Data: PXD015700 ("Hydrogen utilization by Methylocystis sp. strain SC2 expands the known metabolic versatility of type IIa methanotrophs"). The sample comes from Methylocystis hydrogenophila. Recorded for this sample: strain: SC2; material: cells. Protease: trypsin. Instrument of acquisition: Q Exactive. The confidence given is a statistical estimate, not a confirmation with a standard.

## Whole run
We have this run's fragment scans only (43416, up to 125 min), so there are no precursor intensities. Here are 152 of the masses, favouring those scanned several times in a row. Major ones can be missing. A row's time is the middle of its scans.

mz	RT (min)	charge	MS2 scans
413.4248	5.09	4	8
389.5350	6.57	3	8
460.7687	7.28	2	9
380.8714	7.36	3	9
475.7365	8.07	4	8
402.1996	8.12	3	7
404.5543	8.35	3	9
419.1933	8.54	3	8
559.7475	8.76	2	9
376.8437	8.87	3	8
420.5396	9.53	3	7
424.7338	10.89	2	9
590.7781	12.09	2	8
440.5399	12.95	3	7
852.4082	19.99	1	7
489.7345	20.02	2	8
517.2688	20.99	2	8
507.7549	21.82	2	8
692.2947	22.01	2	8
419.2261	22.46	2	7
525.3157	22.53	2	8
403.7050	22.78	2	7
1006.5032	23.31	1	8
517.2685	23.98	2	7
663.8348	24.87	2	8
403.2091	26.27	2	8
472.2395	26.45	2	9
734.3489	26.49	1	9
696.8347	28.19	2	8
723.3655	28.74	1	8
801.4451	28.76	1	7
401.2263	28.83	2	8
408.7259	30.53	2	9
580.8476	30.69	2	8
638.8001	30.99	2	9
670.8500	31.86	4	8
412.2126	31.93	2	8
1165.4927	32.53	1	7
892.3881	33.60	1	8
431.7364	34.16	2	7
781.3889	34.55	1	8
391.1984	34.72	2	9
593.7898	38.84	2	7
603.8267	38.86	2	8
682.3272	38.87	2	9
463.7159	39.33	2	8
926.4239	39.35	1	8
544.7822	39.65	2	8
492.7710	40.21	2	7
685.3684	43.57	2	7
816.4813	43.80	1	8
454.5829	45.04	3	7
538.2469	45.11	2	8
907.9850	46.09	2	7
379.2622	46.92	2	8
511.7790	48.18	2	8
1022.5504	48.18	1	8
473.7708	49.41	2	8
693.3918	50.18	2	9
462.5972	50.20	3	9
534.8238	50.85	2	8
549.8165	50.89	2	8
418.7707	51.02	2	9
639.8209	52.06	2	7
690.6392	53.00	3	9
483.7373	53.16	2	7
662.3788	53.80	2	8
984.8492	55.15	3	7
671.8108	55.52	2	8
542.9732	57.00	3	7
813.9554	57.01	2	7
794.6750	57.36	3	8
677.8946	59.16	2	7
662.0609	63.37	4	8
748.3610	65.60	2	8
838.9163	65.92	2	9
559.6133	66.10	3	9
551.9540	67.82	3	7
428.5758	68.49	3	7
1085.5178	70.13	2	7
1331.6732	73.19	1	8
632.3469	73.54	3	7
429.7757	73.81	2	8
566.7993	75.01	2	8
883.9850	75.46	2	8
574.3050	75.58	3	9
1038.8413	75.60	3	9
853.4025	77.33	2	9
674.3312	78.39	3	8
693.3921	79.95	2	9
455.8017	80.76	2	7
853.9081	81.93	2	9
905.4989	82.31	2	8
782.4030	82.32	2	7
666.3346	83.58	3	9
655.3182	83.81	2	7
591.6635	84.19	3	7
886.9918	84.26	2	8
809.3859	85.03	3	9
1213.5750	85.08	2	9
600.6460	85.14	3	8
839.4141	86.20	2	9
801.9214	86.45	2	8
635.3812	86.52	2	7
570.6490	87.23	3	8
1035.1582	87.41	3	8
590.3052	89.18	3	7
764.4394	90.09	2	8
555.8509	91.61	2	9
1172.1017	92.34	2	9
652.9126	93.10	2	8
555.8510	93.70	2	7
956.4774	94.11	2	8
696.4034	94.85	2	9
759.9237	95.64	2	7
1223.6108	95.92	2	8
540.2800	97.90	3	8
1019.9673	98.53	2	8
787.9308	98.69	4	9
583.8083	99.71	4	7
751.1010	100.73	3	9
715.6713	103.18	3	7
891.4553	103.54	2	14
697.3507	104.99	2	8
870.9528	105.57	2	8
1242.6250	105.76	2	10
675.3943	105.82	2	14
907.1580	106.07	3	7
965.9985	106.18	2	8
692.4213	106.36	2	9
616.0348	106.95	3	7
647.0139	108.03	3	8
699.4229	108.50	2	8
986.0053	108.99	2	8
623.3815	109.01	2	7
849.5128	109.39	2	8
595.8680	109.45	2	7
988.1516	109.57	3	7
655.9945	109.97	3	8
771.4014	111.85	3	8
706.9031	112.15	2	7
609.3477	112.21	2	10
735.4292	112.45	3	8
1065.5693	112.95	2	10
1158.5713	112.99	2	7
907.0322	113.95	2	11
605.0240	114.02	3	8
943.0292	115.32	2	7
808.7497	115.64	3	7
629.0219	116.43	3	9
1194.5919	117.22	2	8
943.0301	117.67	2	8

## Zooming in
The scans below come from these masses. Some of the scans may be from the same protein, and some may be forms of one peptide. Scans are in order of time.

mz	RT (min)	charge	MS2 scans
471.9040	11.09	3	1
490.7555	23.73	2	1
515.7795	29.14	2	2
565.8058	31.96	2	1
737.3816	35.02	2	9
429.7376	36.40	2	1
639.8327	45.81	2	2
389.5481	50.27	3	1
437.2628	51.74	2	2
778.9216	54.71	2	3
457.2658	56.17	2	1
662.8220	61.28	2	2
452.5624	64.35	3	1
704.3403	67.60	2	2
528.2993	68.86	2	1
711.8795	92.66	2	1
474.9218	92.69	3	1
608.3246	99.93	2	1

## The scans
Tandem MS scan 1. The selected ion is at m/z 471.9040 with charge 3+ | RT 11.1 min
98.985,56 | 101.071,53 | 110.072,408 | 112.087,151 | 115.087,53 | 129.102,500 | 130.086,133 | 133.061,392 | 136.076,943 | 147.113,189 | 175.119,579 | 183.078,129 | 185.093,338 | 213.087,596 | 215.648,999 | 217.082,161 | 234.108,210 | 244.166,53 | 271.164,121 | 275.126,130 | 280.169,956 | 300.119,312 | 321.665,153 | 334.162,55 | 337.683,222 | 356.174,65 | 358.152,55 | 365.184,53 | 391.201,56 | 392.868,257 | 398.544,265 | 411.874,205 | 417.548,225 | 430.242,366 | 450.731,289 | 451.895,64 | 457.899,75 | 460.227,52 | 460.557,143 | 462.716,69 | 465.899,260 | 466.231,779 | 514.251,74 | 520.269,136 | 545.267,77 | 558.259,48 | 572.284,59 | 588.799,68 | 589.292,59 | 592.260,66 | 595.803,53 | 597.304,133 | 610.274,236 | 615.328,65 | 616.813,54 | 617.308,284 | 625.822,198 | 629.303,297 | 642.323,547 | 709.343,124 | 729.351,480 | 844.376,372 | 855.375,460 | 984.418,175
Proposed sequence: not identified

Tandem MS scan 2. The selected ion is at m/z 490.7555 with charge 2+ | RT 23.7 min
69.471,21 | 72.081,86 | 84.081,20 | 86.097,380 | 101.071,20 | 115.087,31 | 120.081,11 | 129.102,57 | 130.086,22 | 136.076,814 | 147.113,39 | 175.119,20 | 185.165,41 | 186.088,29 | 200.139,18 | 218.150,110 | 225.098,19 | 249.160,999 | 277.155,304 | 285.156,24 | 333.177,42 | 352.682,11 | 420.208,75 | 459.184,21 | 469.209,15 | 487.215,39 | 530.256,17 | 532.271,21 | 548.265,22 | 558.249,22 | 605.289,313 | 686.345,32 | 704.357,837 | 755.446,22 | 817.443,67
Proposed sequence: YIVGQSDAK
How sure: secure, 99%
Other possibilities: none close
Source protein: ATP-dependent protease ATPase subunit HslU (hslU, A0ABX6EKX8, Methylocystis rosea)
Fragment ions: [(72.081, "V immonium"), (84.081, "K-17 immonium"), (86.097, "L/I immonium"), (101.071, "Q immonium"), (129.102, "y1-18"), (130.086, "y1-17"), (136.076, "Y immonium"), (147.113, "y1"), (186.088, "GQ internal"), (200.139, "y2-18"), (218.150, "y2"), (249.160, "a2"), (277.155, "b2"), (285.156, "VGQ internal"), (333.177, "y3"), (352.682, "y7^2"), (420.208, "y4"), (530.256, "y5-18"), (548.265, "y5"), (605.289, "y6"), (686.345, "y7-18"), (704.357, "y7"), (817.443, "y8")]

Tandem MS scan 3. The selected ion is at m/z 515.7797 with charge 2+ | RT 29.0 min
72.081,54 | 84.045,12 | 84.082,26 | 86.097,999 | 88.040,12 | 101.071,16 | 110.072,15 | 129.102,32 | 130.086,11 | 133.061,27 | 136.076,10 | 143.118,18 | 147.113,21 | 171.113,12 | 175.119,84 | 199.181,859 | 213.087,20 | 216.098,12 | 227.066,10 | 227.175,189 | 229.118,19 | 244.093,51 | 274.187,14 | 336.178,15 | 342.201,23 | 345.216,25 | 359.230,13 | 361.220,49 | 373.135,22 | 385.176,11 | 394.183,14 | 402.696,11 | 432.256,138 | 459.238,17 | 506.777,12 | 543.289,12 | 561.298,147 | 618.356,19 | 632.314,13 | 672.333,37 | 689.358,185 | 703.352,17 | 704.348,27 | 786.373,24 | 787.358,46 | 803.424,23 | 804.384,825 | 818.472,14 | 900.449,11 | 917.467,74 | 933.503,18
Proposed sequence: LIDQEASVR
How sure: secure, 99%
Other possibilities: none close
Source protein: ATP-dependent protease ATPase subunit HslU (hslU, A0ABX6EKX8, Methylocystis rosea)
Fragment ions: [(72.081, "V immonium"), (84.045, "E-18 immonium"), (86.097, "L/I immonium"), (88.040, "D immonium"), (101.071, "Q immonium"), (175.119, "y1"), (199.181, "a2"), (216.098, "DQ-28 internal"), (227.175, "b2"), (229.118, "ID internal"), (244.093, "DQ internal"), (274.187, "y2"), (336.178, "y6-18^2"), (342.201, "b3"), (361.220, "y3"), (373.135, "DQE internal"), (394.183, "y7-17^2"), (402.696, "y7^2"), (432.256, "y4"), (459.238, "y8^2"), (506.777, "p-18^2"), (543.289, "y5-18"), (561.298, "y5"), (672.333, "y6-17"), (689.358, "y6"), (786.373, "y7-18"), (787.358, "y7-17"), (804.384, "y7"), (900.449, "y8-17"), (917.467, "y8")]

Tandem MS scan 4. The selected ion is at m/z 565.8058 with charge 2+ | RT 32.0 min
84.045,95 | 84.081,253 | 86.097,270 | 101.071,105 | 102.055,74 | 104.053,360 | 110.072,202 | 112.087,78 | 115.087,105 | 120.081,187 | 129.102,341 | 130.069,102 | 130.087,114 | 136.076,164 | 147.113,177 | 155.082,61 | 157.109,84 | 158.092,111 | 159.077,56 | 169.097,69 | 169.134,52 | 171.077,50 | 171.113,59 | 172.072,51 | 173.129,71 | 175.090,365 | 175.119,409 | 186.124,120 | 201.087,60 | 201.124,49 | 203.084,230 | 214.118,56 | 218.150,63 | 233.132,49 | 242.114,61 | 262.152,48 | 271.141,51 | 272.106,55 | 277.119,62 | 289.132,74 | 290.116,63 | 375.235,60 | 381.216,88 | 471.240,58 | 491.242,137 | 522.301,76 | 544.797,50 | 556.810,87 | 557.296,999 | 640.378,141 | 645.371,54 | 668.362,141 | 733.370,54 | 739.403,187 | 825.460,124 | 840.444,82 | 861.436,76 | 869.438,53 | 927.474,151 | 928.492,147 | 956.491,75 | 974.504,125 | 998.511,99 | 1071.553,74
Proposed sequence: RLQLEGQMR
How sure: secure, 99%
Other possibilities: none close
Source protein: ATP-dependent protease ATPase subunit HslU (hslU, A0ABX6EKX8, Methylocystis rosea)
Fragment ions: [(84.045, "E-18 immonium"), (86.097, "L/I immonium"), (101.071, "Q immonium"), (102.055, "E immonium"), (104.053, "M immonium"), (112.087, "R-17 immonium"), (157.109, "y1-18"), (158.092, "y1-17"), (175.119, "y1"), (289.132, "y2-17"), (491.242, "y4"), (556.810, "p-18^2"), (557.296, "p-17^2"), (640.378, "b5"), (733.370, "y6"), (825.460, "b7"), (861.436, "y7"), (956.491, "b8"), (974.504, "y8")]
Looks chimeric with: MASTASSLYAK [z=2] - y1 147.113, b2 203.084, y2 218.150, b3 290.116, y3 381.216, y6 668.362, y7 739.403, y8 840.444, y9 927.474, y10 998.511

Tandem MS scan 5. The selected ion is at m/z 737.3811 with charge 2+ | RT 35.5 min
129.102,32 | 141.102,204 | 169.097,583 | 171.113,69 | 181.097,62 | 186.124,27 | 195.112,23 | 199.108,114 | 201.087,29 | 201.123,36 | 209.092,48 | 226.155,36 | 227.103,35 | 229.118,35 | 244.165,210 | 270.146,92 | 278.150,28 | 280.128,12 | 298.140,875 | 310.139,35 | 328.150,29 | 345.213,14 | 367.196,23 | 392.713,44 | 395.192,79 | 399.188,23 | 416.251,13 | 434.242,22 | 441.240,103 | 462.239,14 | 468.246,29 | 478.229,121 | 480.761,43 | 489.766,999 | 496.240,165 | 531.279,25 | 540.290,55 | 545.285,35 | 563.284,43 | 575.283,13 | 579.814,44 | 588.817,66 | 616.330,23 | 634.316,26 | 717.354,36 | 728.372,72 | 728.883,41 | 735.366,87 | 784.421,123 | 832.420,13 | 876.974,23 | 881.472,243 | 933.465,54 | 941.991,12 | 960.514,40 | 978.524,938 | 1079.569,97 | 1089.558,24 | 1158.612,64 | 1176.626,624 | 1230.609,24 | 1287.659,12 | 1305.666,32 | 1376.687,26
Proposed sequence: none found

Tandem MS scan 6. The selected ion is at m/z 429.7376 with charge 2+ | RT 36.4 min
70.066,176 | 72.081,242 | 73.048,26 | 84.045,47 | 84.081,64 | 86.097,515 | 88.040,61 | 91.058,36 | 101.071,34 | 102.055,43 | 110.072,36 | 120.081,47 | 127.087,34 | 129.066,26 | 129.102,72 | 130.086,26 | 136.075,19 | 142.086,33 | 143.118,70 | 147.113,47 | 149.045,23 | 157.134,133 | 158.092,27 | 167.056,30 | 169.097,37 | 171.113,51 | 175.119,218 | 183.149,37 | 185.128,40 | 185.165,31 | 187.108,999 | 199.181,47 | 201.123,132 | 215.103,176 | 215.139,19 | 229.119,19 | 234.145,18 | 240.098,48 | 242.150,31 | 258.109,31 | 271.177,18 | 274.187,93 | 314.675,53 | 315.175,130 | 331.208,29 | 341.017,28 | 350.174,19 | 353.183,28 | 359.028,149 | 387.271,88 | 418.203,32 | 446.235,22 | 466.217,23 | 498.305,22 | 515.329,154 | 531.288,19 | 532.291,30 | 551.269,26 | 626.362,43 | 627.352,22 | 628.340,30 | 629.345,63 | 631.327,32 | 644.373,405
Proposed sequence: DVEQIVR
How sure: secure, 99%
Other possibilities: none close
Source protein: ATP-dependent protease ATPase subunit HslU (hslU, A0ABX6EKX8, Methylocystis rosea)
Fragment ions: [(72.081, "V immonium"), (84.045, "E-18 immonium"), (86.097, "L/I immonium"), (88.040, "a1"), (101.071, "Q immonium"), (102.055, "E immonium"), (158.092, "y1-17"), (175.119, "y1"), (187.108, "a2"), (201.123, "VE-28 internal"), (215.103, "b2"), (229.119, "VE internal"), (240.098, "EQ-18 internal"), (242.150, "QI internal"), (258.109, "EQ internal"), (274.187, "y2"), (387.271, "y3"), (498.305, "y4-17"), (515.329, "y4"), (626.362, "y5-18"), (627.352, "y5-17"), (644.373, "y5")]

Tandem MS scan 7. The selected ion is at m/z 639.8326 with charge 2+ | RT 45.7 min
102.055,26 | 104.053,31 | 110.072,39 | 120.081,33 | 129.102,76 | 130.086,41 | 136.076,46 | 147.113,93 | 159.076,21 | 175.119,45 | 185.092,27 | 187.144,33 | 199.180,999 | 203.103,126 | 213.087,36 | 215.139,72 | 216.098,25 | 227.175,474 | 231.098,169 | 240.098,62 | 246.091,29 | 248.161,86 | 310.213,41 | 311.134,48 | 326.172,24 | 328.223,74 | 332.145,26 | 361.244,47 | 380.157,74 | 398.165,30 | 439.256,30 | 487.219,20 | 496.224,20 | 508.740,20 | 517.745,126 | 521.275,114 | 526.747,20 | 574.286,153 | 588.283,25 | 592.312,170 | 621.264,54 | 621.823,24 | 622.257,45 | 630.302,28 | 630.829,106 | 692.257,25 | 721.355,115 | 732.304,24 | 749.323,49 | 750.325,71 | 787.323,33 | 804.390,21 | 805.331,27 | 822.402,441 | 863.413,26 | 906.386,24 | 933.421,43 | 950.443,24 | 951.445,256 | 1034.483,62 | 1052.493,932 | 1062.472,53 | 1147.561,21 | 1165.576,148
Proposed sequence: ILTETEAC[+57.0215]LTK
How sure: secure, 99%
Other possibilities: none close
Source protein: ATP-dependent protease ATPase subunit HslU (hslU, A0ABX6EKX8, Methylocystis rosea)
Fragment ions: [(102.055, "E immonium"), (129.102, "y1-18"), (130.086, "y1-17"), (147.113, "y1"), (187.144, "LT-28 internal"), (199.180, "a2"), (203.103, "TE-28 internal"), (213.087, "TE-18 internal"), (215.139, "LT internal"), (227.175, "b2"), (231.098, "TE internal"), (248.161, "y2"), (310.213, "b3-18"), (328.223, "b3"), (332.145, "TET internal"), (361.244, "y3"), (439.256, "b4-18"), (517.745, "y9-18^2"), (521.275, "y4"), (526.747, "y9^2"), (574.286, "y10-18^2"), (592.312, "y5"), (630.829, "p-18^2"), (721.355, "y6"), (804.390, "y7-18"), (822.402, "y7"), (951.445, "y8"), (1034.483, "y9-18"), (1052.493, "y9"), (1147.561, "y10-18"), (1165.576, "y10")]

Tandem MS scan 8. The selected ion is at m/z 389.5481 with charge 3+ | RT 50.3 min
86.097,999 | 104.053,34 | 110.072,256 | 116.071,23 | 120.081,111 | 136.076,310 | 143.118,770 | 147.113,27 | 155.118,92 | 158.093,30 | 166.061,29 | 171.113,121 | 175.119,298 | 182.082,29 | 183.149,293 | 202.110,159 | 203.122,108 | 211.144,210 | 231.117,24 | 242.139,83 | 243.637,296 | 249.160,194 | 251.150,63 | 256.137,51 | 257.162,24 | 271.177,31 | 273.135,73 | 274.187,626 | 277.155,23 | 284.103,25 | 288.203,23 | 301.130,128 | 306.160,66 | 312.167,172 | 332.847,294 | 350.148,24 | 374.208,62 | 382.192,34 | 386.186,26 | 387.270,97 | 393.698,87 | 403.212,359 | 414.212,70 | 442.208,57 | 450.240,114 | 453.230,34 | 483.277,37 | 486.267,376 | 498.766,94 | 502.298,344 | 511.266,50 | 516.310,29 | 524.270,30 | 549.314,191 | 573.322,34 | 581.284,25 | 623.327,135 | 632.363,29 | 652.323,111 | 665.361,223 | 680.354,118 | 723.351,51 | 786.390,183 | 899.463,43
Proposed sequence: GLPLYHPDVR
How sure: secure, 99%
Other possibilities: none close
Source protein: M3 family peptidase (EHO51_12880, A0A3G8M8M5, Methylocystis rosea)
Fragment ions: [(86.097, "L/I immonium"), (110.072, "H immonium"), (136.076, "Y immonium"), (143.118, "a2"), (158.093, "y1-17"), (171.113, "b2"), (175.119, "y1"), (183.149, "LP-28 internal"), (211.144, "LP internal"), (243.637, "y4^2"), (249.160, "LY-28 internal"), (257.162, "y2-17"), (273.135, "YH-28 internal"), (274.187, "y2"), (277.155, "LY internal"), (301.130, "YH internal"), (312.167, "y5^2"), (332.847, "y8^3"), (350.148, "HPD internal"), (374.208, "PLY internal"), (393.698, "y6^2"), (414.212, "LYH internal"), (450.240, "y7^2"), (486.267, "y4"), (498.766, "y8^2"), (511.266, "PLYH internal"), (623.327, "y5"), (786.390, "y6")]

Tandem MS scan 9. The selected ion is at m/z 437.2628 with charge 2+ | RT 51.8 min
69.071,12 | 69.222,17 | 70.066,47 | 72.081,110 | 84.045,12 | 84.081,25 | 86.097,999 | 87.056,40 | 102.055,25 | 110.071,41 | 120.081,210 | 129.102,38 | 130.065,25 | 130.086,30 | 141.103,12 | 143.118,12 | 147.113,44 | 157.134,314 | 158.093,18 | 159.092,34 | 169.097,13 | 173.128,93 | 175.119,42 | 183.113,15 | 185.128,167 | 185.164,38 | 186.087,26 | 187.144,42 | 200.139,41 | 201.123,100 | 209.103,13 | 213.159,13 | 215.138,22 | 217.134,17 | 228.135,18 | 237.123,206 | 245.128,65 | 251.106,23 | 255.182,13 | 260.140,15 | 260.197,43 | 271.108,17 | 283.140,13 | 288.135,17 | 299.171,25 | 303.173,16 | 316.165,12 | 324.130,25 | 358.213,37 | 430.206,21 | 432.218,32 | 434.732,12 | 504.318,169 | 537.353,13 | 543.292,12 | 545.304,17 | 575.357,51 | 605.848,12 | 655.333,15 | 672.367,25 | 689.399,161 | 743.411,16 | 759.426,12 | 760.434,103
Proposed sequence: LANAPFLK
How sure: uncertain, 50%
Other possibilities: LANAPFIK (uncertain, 50%)
I/L variants: identical fragment masses.
Source protein: ATP-dependent protease ATPase subunit HslU (hslU, A0ABX6EKX8, Methylocystis rosea)
Fragment ions (first sequence): [(70.066, "P immonium"), (84.081, "K-17 immonium"), (86.097, "L/I immonium"), (87.056, "N immonium"), (120.081, "F immonium"), (129.102, "y1-18"), (130.086, "y1-17"), (141.103, "AP-28 internal"), (147.113, "y1"), (157.134, "a2"), (158.093, "AN-28 internal"), (169.097, "AP internal"), (185.128, "b2"), (186.087, "AN internal"), (217.134, "PF-28 internal"), (245.128, "PF internal"), (260.197, "y2"), (283.140, "NAP internal"), (299.171, "b3"), (316.165, "APF internal"), (358.213, "PFL internal"), (430.206, "NAPF internal"), (504.318, "y4"), (575.357, "y5"), (672.367, "y6-17"), (689.399, "y6"), (743.411, "y7-17"), (760.434, "y7")]

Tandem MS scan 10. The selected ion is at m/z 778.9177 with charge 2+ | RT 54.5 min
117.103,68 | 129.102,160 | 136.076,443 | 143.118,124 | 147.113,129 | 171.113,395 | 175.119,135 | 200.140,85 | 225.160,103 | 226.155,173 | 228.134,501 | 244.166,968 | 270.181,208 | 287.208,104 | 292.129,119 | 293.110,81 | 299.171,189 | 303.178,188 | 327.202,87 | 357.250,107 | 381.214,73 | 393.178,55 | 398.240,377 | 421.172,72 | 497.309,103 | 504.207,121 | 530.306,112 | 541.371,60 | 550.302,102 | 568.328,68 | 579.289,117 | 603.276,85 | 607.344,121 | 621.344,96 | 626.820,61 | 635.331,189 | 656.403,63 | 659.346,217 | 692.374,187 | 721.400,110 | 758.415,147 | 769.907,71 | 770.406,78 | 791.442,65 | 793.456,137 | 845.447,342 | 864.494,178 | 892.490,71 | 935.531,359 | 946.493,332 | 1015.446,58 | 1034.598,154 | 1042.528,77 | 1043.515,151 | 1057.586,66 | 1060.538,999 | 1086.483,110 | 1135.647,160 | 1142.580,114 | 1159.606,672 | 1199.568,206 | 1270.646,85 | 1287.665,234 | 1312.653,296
Proposed sequence: VAVQVNTSVENIGAR
How sure: probable, 90%
Other possibilities: none close
Source protein: ATP-dependent protease ATPase subunit HslU (hslU, A0ABX6EKX8, Methylocystis rosea)
Fragment ions: [(143.118, "a2"), (171.113, "b2"), (175.119, "y1"), (200.140, "VQ-28 internal"), (228.134, "VQ internal"), (270.181, "b3"), (299.171, "AVQ internal"), (303.178, "y3"), (327.202, "VQV internal"), (381.214, "b4-17"), (398.240, "b4"), (497.309, "b5"), (530.306, "y5"), (635.331, "y12-18^2"), (659.346, "y6"), (758.415, "y7"), (770.406, "p-17^2"), (845.447, "y8"), (946.493, "y9"), (1042.528, "y10-18"), (1043.515, "y10-17"), (1060.538, "y10"), (1142.580, "y11-17"), (1159.606, "y11"), (1270.646, "y12-17"), (1287.665, "y12")]

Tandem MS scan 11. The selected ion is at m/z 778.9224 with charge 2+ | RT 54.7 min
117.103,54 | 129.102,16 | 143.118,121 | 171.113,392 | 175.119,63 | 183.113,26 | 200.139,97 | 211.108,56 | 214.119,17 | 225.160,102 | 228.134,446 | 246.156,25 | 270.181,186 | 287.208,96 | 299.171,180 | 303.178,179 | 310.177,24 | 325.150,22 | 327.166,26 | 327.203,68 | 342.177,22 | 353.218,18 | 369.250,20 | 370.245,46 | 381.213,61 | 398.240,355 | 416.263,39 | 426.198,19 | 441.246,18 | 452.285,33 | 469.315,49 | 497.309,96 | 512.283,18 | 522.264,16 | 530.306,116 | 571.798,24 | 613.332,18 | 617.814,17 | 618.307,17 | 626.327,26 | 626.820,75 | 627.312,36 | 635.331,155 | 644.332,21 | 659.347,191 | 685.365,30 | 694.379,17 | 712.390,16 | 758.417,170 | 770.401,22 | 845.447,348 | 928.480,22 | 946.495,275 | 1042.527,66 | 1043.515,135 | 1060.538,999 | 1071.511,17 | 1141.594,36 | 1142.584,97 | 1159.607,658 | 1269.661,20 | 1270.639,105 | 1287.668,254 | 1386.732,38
The same precursor as scan 10 and at about the same time. Recurring here: that scan's y5, y6, y7, y8, y9, y10, y11 and y12.
Proposed sequence: VAVQVNTSVENIGAR
How sure: secure, 99%
Other possibilities: none close
Source protein: ATP-dependent protease ATPase subunit HslU (hslU, A0ABX6EKX8, Methylocystis rosea)
Fragment ions: [(143.118, "a2"), (171.113, "b2"), (175.119, "y1"), (200.139, "VQ-28 internal"), (214.119, "VN internal"), (228.134, "VQ internal"), (246.156, "y2"), (270.181, "b3"), (299.171, "AVQ internal"), (303.178, "y3"), (327.203, "VQV internal"), (342.177, "QVN internal"), (370.245, "a4"), (381.213, "b4-17"), (398.240, "b4"), (416.263, "y4"), (441.246, "VQVN internal"), (469.315, "a5"), (497.309, "b5"), (522.264, "y10-17^2"), (530.306, "y5"), (571.798, "y11-17^2"), (635.331, "y12-18^2"), (644.332, "y12^2"), (659.347, "y6"), (758.417, "y7"), (845.447, "y8"), (928.480, "y9-18"), (946.495, "y9"), (1042.527, "y10-18"), (1043.515, "y10-17"), (1060.538, "y10"), (1141.594, "b11"), (1142.584, "y11-17"), (1159.607, "y11"), (1269.661, "y12-18"), (1270.639, "y12-17"), (1287.668, "y12"), (1386.732, "y13")]

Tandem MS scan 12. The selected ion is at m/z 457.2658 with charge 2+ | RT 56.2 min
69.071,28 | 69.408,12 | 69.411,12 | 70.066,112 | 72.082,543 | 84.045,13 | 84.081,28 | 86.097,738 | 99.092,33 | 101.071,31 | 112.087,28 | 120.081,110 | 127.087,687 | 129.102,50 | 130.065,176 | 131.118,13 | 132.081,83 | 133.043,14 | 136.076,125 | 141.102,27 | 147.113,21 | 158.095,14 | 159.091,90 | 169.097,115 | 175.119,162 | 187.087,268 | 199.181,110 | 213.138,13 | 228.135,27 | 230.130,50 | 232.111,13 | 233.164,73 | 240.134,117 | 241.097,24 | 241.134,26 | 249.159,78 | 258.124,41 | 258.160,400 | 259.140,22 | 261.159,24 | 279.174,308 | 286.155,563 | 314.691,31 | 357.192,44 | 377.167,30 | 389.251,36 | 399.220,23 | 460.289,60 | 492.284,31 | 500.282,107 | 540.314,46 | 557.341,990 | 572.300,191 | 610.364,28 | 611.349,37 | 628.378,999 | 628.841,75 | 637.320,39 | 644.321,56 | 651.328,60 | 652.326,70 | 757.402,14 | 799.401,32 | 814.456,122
Proposed sequence: VWAPALTR
How sure: secure, 99%
Other possibilities: none close
Source protein: M3 family peptidase (EHO51_12880, A0A3G8M8M5, Methylocystis rosea)
Fragment ions: [(70.066, "P immonium"), (72.082, "V immonium"), (86.097, "L/I immonium"), (112.087, "R-17 immonium"), (141.102, "AP-28 internal"), (158.095, "y1-17"), (159.091, "W immonium"), (169.097, "AP internal"), (175.119, "y1"), (230.130, "WA-28 internal"), (240.134, "APA internal"), (258.124, "WA internal"), (258.160, "a2"), (259.140, "y2-17"), (279.174, "y5^2"), (286.155, "b2"), (314.691, "y6^2"), (357.192, "b3"), (389.251, "y3"), (399.220, "y7-17^2"), (460.289, "y4"), (540.314, "y5-17"), (557.341, "y5"), (610.364, "y6-18"), (611.349, "y6-17"), (628.378, "y6"), (814.456, "y7")]

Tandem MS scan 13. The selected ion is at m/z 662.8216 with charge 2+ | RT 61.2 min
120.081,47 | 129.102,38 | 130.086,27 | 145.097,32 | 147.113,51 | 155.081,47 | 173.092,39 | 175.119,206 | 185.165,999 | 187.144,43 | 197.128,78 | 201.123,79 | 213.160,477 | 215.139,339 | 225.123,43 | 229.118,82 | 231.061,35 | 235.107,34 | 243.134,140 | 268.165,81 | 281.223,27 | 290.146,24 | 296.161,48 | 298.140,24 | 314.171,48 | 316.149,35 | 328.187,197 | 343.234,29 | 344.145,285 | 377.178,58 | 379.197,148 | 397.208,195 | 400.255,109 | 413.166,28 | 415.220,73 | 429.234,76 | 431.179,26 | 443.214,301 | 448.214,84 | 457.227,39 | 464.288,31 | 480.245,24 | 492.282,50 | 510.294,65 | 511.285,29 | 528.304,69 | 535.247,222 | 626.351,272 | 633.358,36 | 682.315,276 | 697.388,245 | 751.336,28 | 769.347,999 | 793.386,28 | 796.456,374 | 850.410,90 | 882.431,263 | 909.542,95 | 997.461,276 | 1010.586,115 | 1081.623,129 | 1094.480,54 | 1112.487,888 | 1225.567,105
Proposed sequence: VLDDISFSASDR
How sure: secure, 99%
Other possibilities: none close
Source protein: ATP-dependent protease ATPase subunit HslU (hslU, A0ABX6EKX8, Methylocystis rosea)
Fragment ions: [(120.081, "F immonium"), (175.119, "y1"), (185.165, "a2"), (201.123, "IS internal"), (213.160, "b2"), (229.118, "LD internal"), (231.061, "DD internal"), (235.107, "SF internal"), (290.146, "y2"), (298.140, "DIS-18 internal"), (316.149, "DIS internal"), (328.187, "b3"), (344.145, "LDD internal"), (377.178, "y3"), (431.179, "DDIS internal"), (443.214, "b4"), (448.214, "y4"), (457.227, "LDDI internal"), (535.247, "y5"), (682.315, "y6"), (751.336, "y7-18"), (769.347, "y7"), (882.431, "y8"), (997.461, "y9"), (1094.480, "y10-18"), (1112.487, "y10"), (1225.567, "y11")]
Looks chimeric with: EIATIVAPEGPVK [z=2] - y1 147.113, b2 243.134, b3 314.171, y3 343.234, y4 400.255, b4 415.220, b5 528.304, y6 626.351, y7 697.388, y8 796.456, y9 909.542, y10 1010.586, y11 1081.623

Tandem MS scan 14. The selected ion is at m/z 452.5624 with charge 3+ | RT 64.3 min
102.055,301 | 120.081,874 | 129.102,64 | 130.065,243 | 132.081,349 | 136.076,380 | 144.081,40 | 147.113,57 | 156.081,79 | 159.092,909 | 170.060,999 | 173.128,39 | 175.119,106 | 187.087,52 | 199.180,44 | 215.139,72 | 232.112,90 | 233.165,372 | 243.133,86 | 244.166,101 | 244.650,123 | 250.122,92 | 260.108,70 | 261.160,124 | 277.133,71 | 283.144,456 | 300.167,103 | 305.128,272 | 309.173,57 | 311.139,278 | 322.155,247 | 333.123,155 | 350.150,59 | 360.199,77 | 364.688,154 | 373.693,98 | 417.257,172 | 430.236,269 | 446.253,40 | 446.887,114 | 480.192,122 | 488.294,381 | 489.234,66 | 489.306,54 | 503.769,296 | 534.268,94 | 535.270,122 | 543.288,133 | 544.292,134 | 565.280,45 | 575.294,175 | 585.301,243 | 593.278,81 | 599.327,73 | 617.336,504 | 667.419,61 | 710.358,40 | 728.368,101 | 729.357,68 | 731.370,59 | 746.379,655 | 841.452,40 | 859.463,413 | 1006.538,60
Proposed sequence: WYFLEEANRK
How sure: secure, 99%
Other possibilities: none close
Source protein: YchJ family protein (F7D13_05500, A0ABX6EFI1, Methylocystis rosea)
Fragment ions: [(102.055, "E immonium"), (120.081, "F immonium"), (129.102, "y1-18"), (136.076, "Y immonium"), (147.113, "y1"), (159.092, "W immonium"), (215.139, "LE-28 internal"), (233.165, "FL-28 internal"), (243.133, "LE internal"), (244.650, "y4^2"), (261.160, "FL internal"), (283.144, "YF-28 internal"), (300.167, "y5-18^2"), (309.173, "y5^2"), (311.139, "YF internal"), (322.155, "a2"), (350.150, "b2"), (364.688, "y6-18^2"), (373.693, "y6^2"), (417.257, "y3"), (430.236, "y7^2"), (446.887, "p-17^3"), (488.294, "y4"), (503.769, "y8^2"), (585.301, "y9^2"), (599.327, "y5-18"), (617.336, "y5"), (728.368, "y6-18"), (729.357, "y6-17"), (746.379, "y6"), (841.452, "y7-18"), (859.463, "y7"), (1006.538, "y8")]

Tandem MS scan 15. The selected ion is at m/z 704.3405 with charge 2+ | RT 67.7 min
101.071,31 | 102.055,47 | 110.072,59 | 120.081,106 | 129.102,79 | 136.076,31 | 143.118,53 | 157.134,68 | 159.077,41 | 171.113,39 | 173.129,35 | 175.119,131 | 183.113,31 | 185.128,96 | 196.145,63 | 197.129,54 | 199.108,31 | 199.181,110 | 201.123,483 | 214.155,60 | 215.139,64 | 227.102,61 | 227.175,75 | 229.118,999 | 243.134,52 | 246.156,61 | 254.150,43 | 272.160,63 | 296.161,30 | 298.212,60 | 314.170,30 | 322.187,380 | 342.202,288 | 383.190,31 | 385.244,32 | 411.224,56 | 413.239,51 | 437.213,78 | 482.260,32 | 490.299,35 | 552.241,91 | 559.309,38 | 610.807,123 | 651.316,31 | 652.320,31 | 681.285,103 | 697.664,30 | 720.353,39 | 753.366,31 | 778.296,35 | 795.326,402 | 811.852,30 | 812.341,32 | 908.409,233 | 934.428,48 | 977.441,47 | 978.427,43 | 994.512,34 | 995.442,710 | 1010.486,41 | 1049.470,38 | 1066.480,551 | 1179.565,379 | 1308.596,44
Proposed sequence: VELASLNEDDFR
How sure: secure, 99%
Other possibilities: none close
Source protein: ATP-dependent protease ATPase subunit HslU (hslU, A0ABX6EKX8, Methylocystis rosea)
Fragment ions: [(102.055, "E immonium"), (120.081, "F immonium"), (157.134, "LA-28 internal"), (159.077, "AS internal"), (175.119, "y1"), (185.128, "LA internal"), (201.123, "a2"), (215.139, "EL-28 internal"), (229.118, "b2"), (243.134, "EL internal"), (254.150, "LAS-18 internal"), (272.160, "LAS internal"), (296.161, "ELA-18 internal"), (314.170, "ELA internal"), (322.187, "y2"), (342.202, "b3"), (385.244, "a4"), (413.239, "b4"), (437.213, "y3"), (482.260, "b5-18"), (552.241, "y4"), (681.285, "y5"), (778.296, "y6-17"), (795.326, "y6"), (908.409, "y7"), (977.441, "y8-18"), (995.442, "y8"), (1066.480, "y9"), (1179.565, "y10"), (1308.596, "y11")]

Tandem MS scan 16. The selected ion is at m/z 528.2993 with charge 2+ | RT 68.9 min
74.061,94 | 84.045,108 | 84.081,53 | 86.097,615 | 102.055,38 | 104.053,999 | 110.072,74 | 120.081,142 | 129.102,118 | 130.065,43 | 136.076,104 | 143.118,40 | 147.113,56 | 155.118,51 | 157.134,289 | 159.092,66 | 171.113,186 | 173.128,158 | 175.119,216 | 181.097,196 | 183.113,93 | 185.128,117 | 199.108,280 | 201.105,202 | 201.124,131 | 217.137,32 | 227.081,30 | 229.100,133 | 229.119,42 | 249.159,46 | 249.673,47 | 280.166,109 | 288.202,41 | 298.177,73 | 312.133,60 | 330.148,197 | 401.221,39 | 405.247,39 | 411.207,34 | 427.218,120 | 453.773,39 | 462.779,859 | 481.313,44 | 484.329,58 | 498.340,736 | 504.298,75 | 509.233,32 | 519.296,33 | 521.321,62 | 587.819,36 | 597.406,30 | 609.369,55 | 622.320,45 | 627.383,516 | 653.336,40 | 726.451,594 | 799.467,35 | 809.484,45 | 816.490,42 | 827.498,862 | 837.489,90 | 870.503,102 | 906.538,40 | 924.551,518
Proposed sequence: MPTVEPLLR
How sure: secure, 99%
Other possibilities: none close
Source protein: M3 family peptidase (EHO51_12880, A0A3G8M8M5, Methylocystis rosea)
Fragment ions: [(74.061, "T immonium"), (84.045, "E-18 immonium"), (86.097, "L/I immonium"), (102.055, "E immonium"), (104.053, "M immonium"), (171.113, "PT-28 internal"), (173.128, "TV-28 internal"), (175.119, "y1"), (181.097, "PT-18 internal"), (183.113, "TV-18 internal"), (199.108, "PT internal"), (201.105, "a2"), (201.124, "TV internal"), (229.100, "b2"), (229.119, "VE internal"), (249.673, "y4^2"), (280.166, "PTV-18 internal"), (288.202, "y2"), (298.177, "PTV internal"), (330.148, "b3"), (405.247, "y7-18^2"), (411.207, "b4-18"), (427.218, "PTVE internal"), (453.773, "y8-18^2"), (462.779, "y8^2"), (481.313, "y4-17"), (498.340, "y4"), (519.296, "p-18^2"), (609.369, "y5-18"), (627.383, "y5"), (726.451, "y6"), (809.484, "y7-18"), (827.498, "y7"), (906.538, "y8-18"), (924.551, "y8")]

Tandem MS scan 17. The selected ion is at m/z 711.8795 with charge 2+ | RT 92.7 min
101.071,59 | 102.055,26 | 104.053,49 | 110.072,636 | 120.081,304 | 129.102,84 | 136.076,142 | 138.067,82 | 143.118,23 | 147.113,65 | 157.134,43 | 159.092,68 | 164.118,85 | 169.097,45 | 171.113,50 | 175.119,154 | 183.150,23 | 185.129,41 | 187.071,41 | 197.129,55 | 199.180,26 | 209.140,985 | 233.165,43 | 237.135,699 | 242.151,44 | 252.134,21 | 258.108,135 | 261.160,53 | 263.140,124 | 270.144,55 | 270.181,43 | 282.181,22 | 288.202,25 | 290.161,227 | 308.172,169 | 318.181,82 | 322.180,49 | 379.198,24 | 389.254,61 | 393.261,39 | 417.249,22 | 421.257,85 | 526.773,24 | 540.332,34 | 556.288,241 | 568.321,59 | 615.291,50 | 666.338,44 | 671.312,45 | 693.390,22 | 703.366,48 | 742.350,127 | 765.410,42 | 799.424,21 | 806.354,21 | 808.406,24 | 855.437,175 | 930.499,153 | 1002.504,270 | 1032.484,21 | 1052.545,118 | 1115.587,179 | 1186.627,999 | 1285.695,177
Proposed sequence: HVALFLADYFAR
How sure: secure, 99%
Other possibilities: none close
Source protein: M3 family peptidase (EHO51_12880, A0A3G8M8M5, Methylocystis rosea)
Fragment ions: [(110.072, "H immonium"), (120.081, "F immonium"), (136.076, "Y immonium"), (143.118, "VA-28 internal"), (157.134, "AL-28 internal"), (171.113, "VA internal"), (175.119, "y1"), (185.129, "AL internal"), (187.071, "AD internal"), (209.140, "a2"), (233.165, "LF-28 internal"), (237.135, "b2"), (261.160, "LF internal"), (290.161, "b3-18"), (308.172, "b3"), (393.261, "a4"), (421.257, "b4"), (540.332, "a5"), (556.288, "y4"), (568.321, "b5"), (671.312, "y5"), (703.366, "p-17^2"), (742.350, "y6"), (855.437, "y7"), (1002.504, "y8"), (1115.587, "y9"), (1186.627, "y10"), (1285.695, "y11")]

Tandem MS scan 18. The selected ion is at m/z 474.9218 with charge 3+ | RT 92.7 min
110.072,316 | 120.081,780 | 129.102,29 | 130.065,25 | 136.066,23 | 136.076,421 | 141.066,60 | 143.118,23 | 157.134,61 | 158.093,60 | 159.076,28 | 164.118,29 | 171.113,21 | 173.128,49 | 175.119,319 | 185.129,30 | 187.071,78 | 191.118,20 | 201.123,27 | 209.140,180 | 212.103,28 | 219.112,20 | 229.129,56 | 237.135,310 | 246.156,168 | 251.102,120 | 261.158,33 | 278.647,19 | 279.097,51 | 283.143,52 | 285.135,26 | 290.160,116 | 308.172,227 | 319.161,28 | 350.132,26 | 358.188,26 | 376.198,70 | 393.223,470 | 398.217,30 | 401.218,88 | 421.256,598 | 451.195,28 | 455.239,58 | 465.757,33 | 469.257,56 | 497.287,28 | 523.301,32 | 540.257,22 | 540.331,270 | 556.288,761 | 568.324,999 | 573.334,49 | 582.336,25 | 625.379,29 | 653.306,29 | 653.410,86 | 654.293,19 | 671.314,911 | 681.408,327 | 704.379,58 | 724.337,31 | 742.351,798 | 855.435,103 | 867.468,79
Same neutral mass as scan 17, at another charge and at about the same time. The peaks in common include that scan's b3, b4, b5, y1, y4, y5, y6 and y7.
Proposed sequence: HVALFLADYFAR
How sure: secure, 99%
Other possibilities: none close
Source protein: M3 family peptidase (EHO51_12880, A0A3G8M8M5, Methylocystis rosea)
Fragment ions: [(110.072, "H immonium"), (120.081, "F immonium"), (136.076, "Y immonium"), (143.118, "VA-28 internal"), (157.134, "AL-28 internal"), (158.093, "y1-17"), (159.076, "AD-28 internal"), (171.113, "VA internal"), (175.119, "y1"), (185.129, "AL internal"), (187.071, "AD internal"), (191.118, "FA-28 internal"), (209.140, "a2"), (219.112, "FA internal"), (229.129, "y2-17"), (237.135, "b2"), (246.156, "y2"), (251.102, "DY-28 internal"), (261.158, "LF internal"), (278.647, "y4^2"), (279.097, "DY internal"), (290.160, "b3-18"), (308.172, "b3"), (350.132, "ADY internal"), (376.198, "y3-17"), (393.223, "y3"), (421.256, "b4"), (540.331, "a5"), (556.288, "y4"), (568.324, "b5"), (653.306, "y5-18"), (653.410, "a6"), (654.293, "y5-17"), (671.314, "y5"), (681.408, "b6"), (724.337, "y6-18"), (742.351, "y6"), (855.435, "y7"), (867.468, "b8")]

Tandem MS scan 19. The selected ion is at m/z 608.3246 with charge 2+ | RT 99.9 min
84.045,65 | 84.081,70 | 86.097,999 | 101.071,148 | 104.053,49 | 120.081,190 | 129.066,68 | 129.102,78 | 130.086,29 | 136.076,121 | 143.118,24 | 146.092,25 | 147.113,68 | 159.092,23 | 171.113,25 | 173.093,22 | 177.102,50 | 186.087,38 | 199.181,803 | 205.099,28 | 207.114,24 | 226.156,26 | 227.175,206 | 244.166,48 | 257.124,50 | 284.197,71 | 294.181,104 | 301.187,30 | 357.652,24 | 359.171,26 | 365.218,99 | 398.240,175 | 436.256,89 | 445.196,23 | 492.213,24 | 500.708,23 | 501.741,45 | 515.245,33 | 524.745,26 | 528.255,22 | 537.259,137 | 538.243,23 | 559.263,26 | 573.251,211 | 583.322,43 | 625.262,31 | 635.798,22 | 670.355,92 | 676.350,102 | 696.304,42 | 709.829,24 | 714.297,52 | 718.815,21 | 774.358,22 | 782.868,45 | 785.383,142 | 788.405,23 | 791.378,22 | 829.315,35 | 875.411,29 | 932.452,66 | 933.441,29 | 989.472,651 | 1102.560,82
Proposed sequence: LLGFDSFAAFK
How sure: secure, 99%
Other possibilities: none close
Source protein: M3 family peptidase (EHO51_12880, A0A3G8M8M5, Methylocystis rosea)
Fragment ions: [(84.081, "K-17 immonium"), (86.097, "L/I immonium"), (120.081, "F immonium"), (129.102, "y1-18"), (130.086, "y1-17"), (143.118, "LG-28 internal"), (147.113, "y1"), (171.113, "LG internal"), (177.102, "GF-28 internal"), (199.181, "a2"), (205.099, "GF internal"), (227.175, "b2"), (284.197, "b3"), (294.181, "y2"), (365.218, "y3"), (436.256, "y4"), (583.322, "y5"), (670.355, "y6"), (785.383, "y7"), (932.452, "y8"), (989.472, "y9"), (1102.560, "y10")]

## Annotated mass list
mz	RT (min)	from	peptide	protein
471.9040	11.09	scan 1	unlabelled	-
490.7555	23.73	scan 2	YIVGQSDAK	hslU
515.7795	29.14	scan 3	LIDQEASVR	hslU
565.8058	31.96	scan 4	RLQLEGQMR	hslU
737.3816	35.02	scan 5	unlabelled	-
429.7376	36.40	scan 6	DVEQIVR	hslU
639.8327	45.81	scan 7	ILTETEAC[+57.0215]LTK	hslU
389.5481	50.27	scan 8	GLPLYHPDVR	M3 family peptidase (A0A3G8M8M5)
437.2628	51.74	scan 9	LANAPFLK (I or L uncertain)	hslU
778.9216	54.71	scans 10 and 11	VAVQVNTSVENIGAR	hslU
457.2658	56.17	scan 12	VWAPALTR	M3 family peptidase (A0A3G8M8M5)
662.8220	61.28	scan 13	VLDDISFSASDR	hslU
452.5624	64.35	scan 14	WYFLEEANRK	YchJ family protein (A0ABX6EFI1)
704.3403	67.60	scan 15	VELASLNEDDFR	hslU
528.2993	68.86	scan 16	MPTVEPLLR	M3 family peptidase (A0A3G8M8M5)
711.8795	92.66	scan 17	HVALFLADYFAR	M3 family peptidase (A0A3G8M8M5)
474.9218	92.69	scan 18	HVALFLADYFAR	M3 family peptidase (A0A3G8M8M5)
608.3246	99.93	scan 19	LLGFDSFAAFK	M3 family peptidase (A0A3G8M8M5)

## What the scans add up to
- Scans 2, 3, 4, 6, 7, 9, 10, 11, 13 and 15: 9 peptides of ATP-dependent protease ATPase subunit HslU (hslU, A0ABX6EKX8, Methylocystis rosea). These scans cover residues 16-24, 37-45, 73-80, 95-101, 224-232, 321-332, 334-344, 370-384 and 393-404 of its 434 residues.
- Scans 8, 12, 16, 17, 18 and 19: 5 peptides of M3 family peptidase (EHO51_12880, A0A3G8M8M5, Methylocystis rosea). These scans cover residues 272-282, 301-308, 383-392, 403-414 and 664-672 of its 681 residues.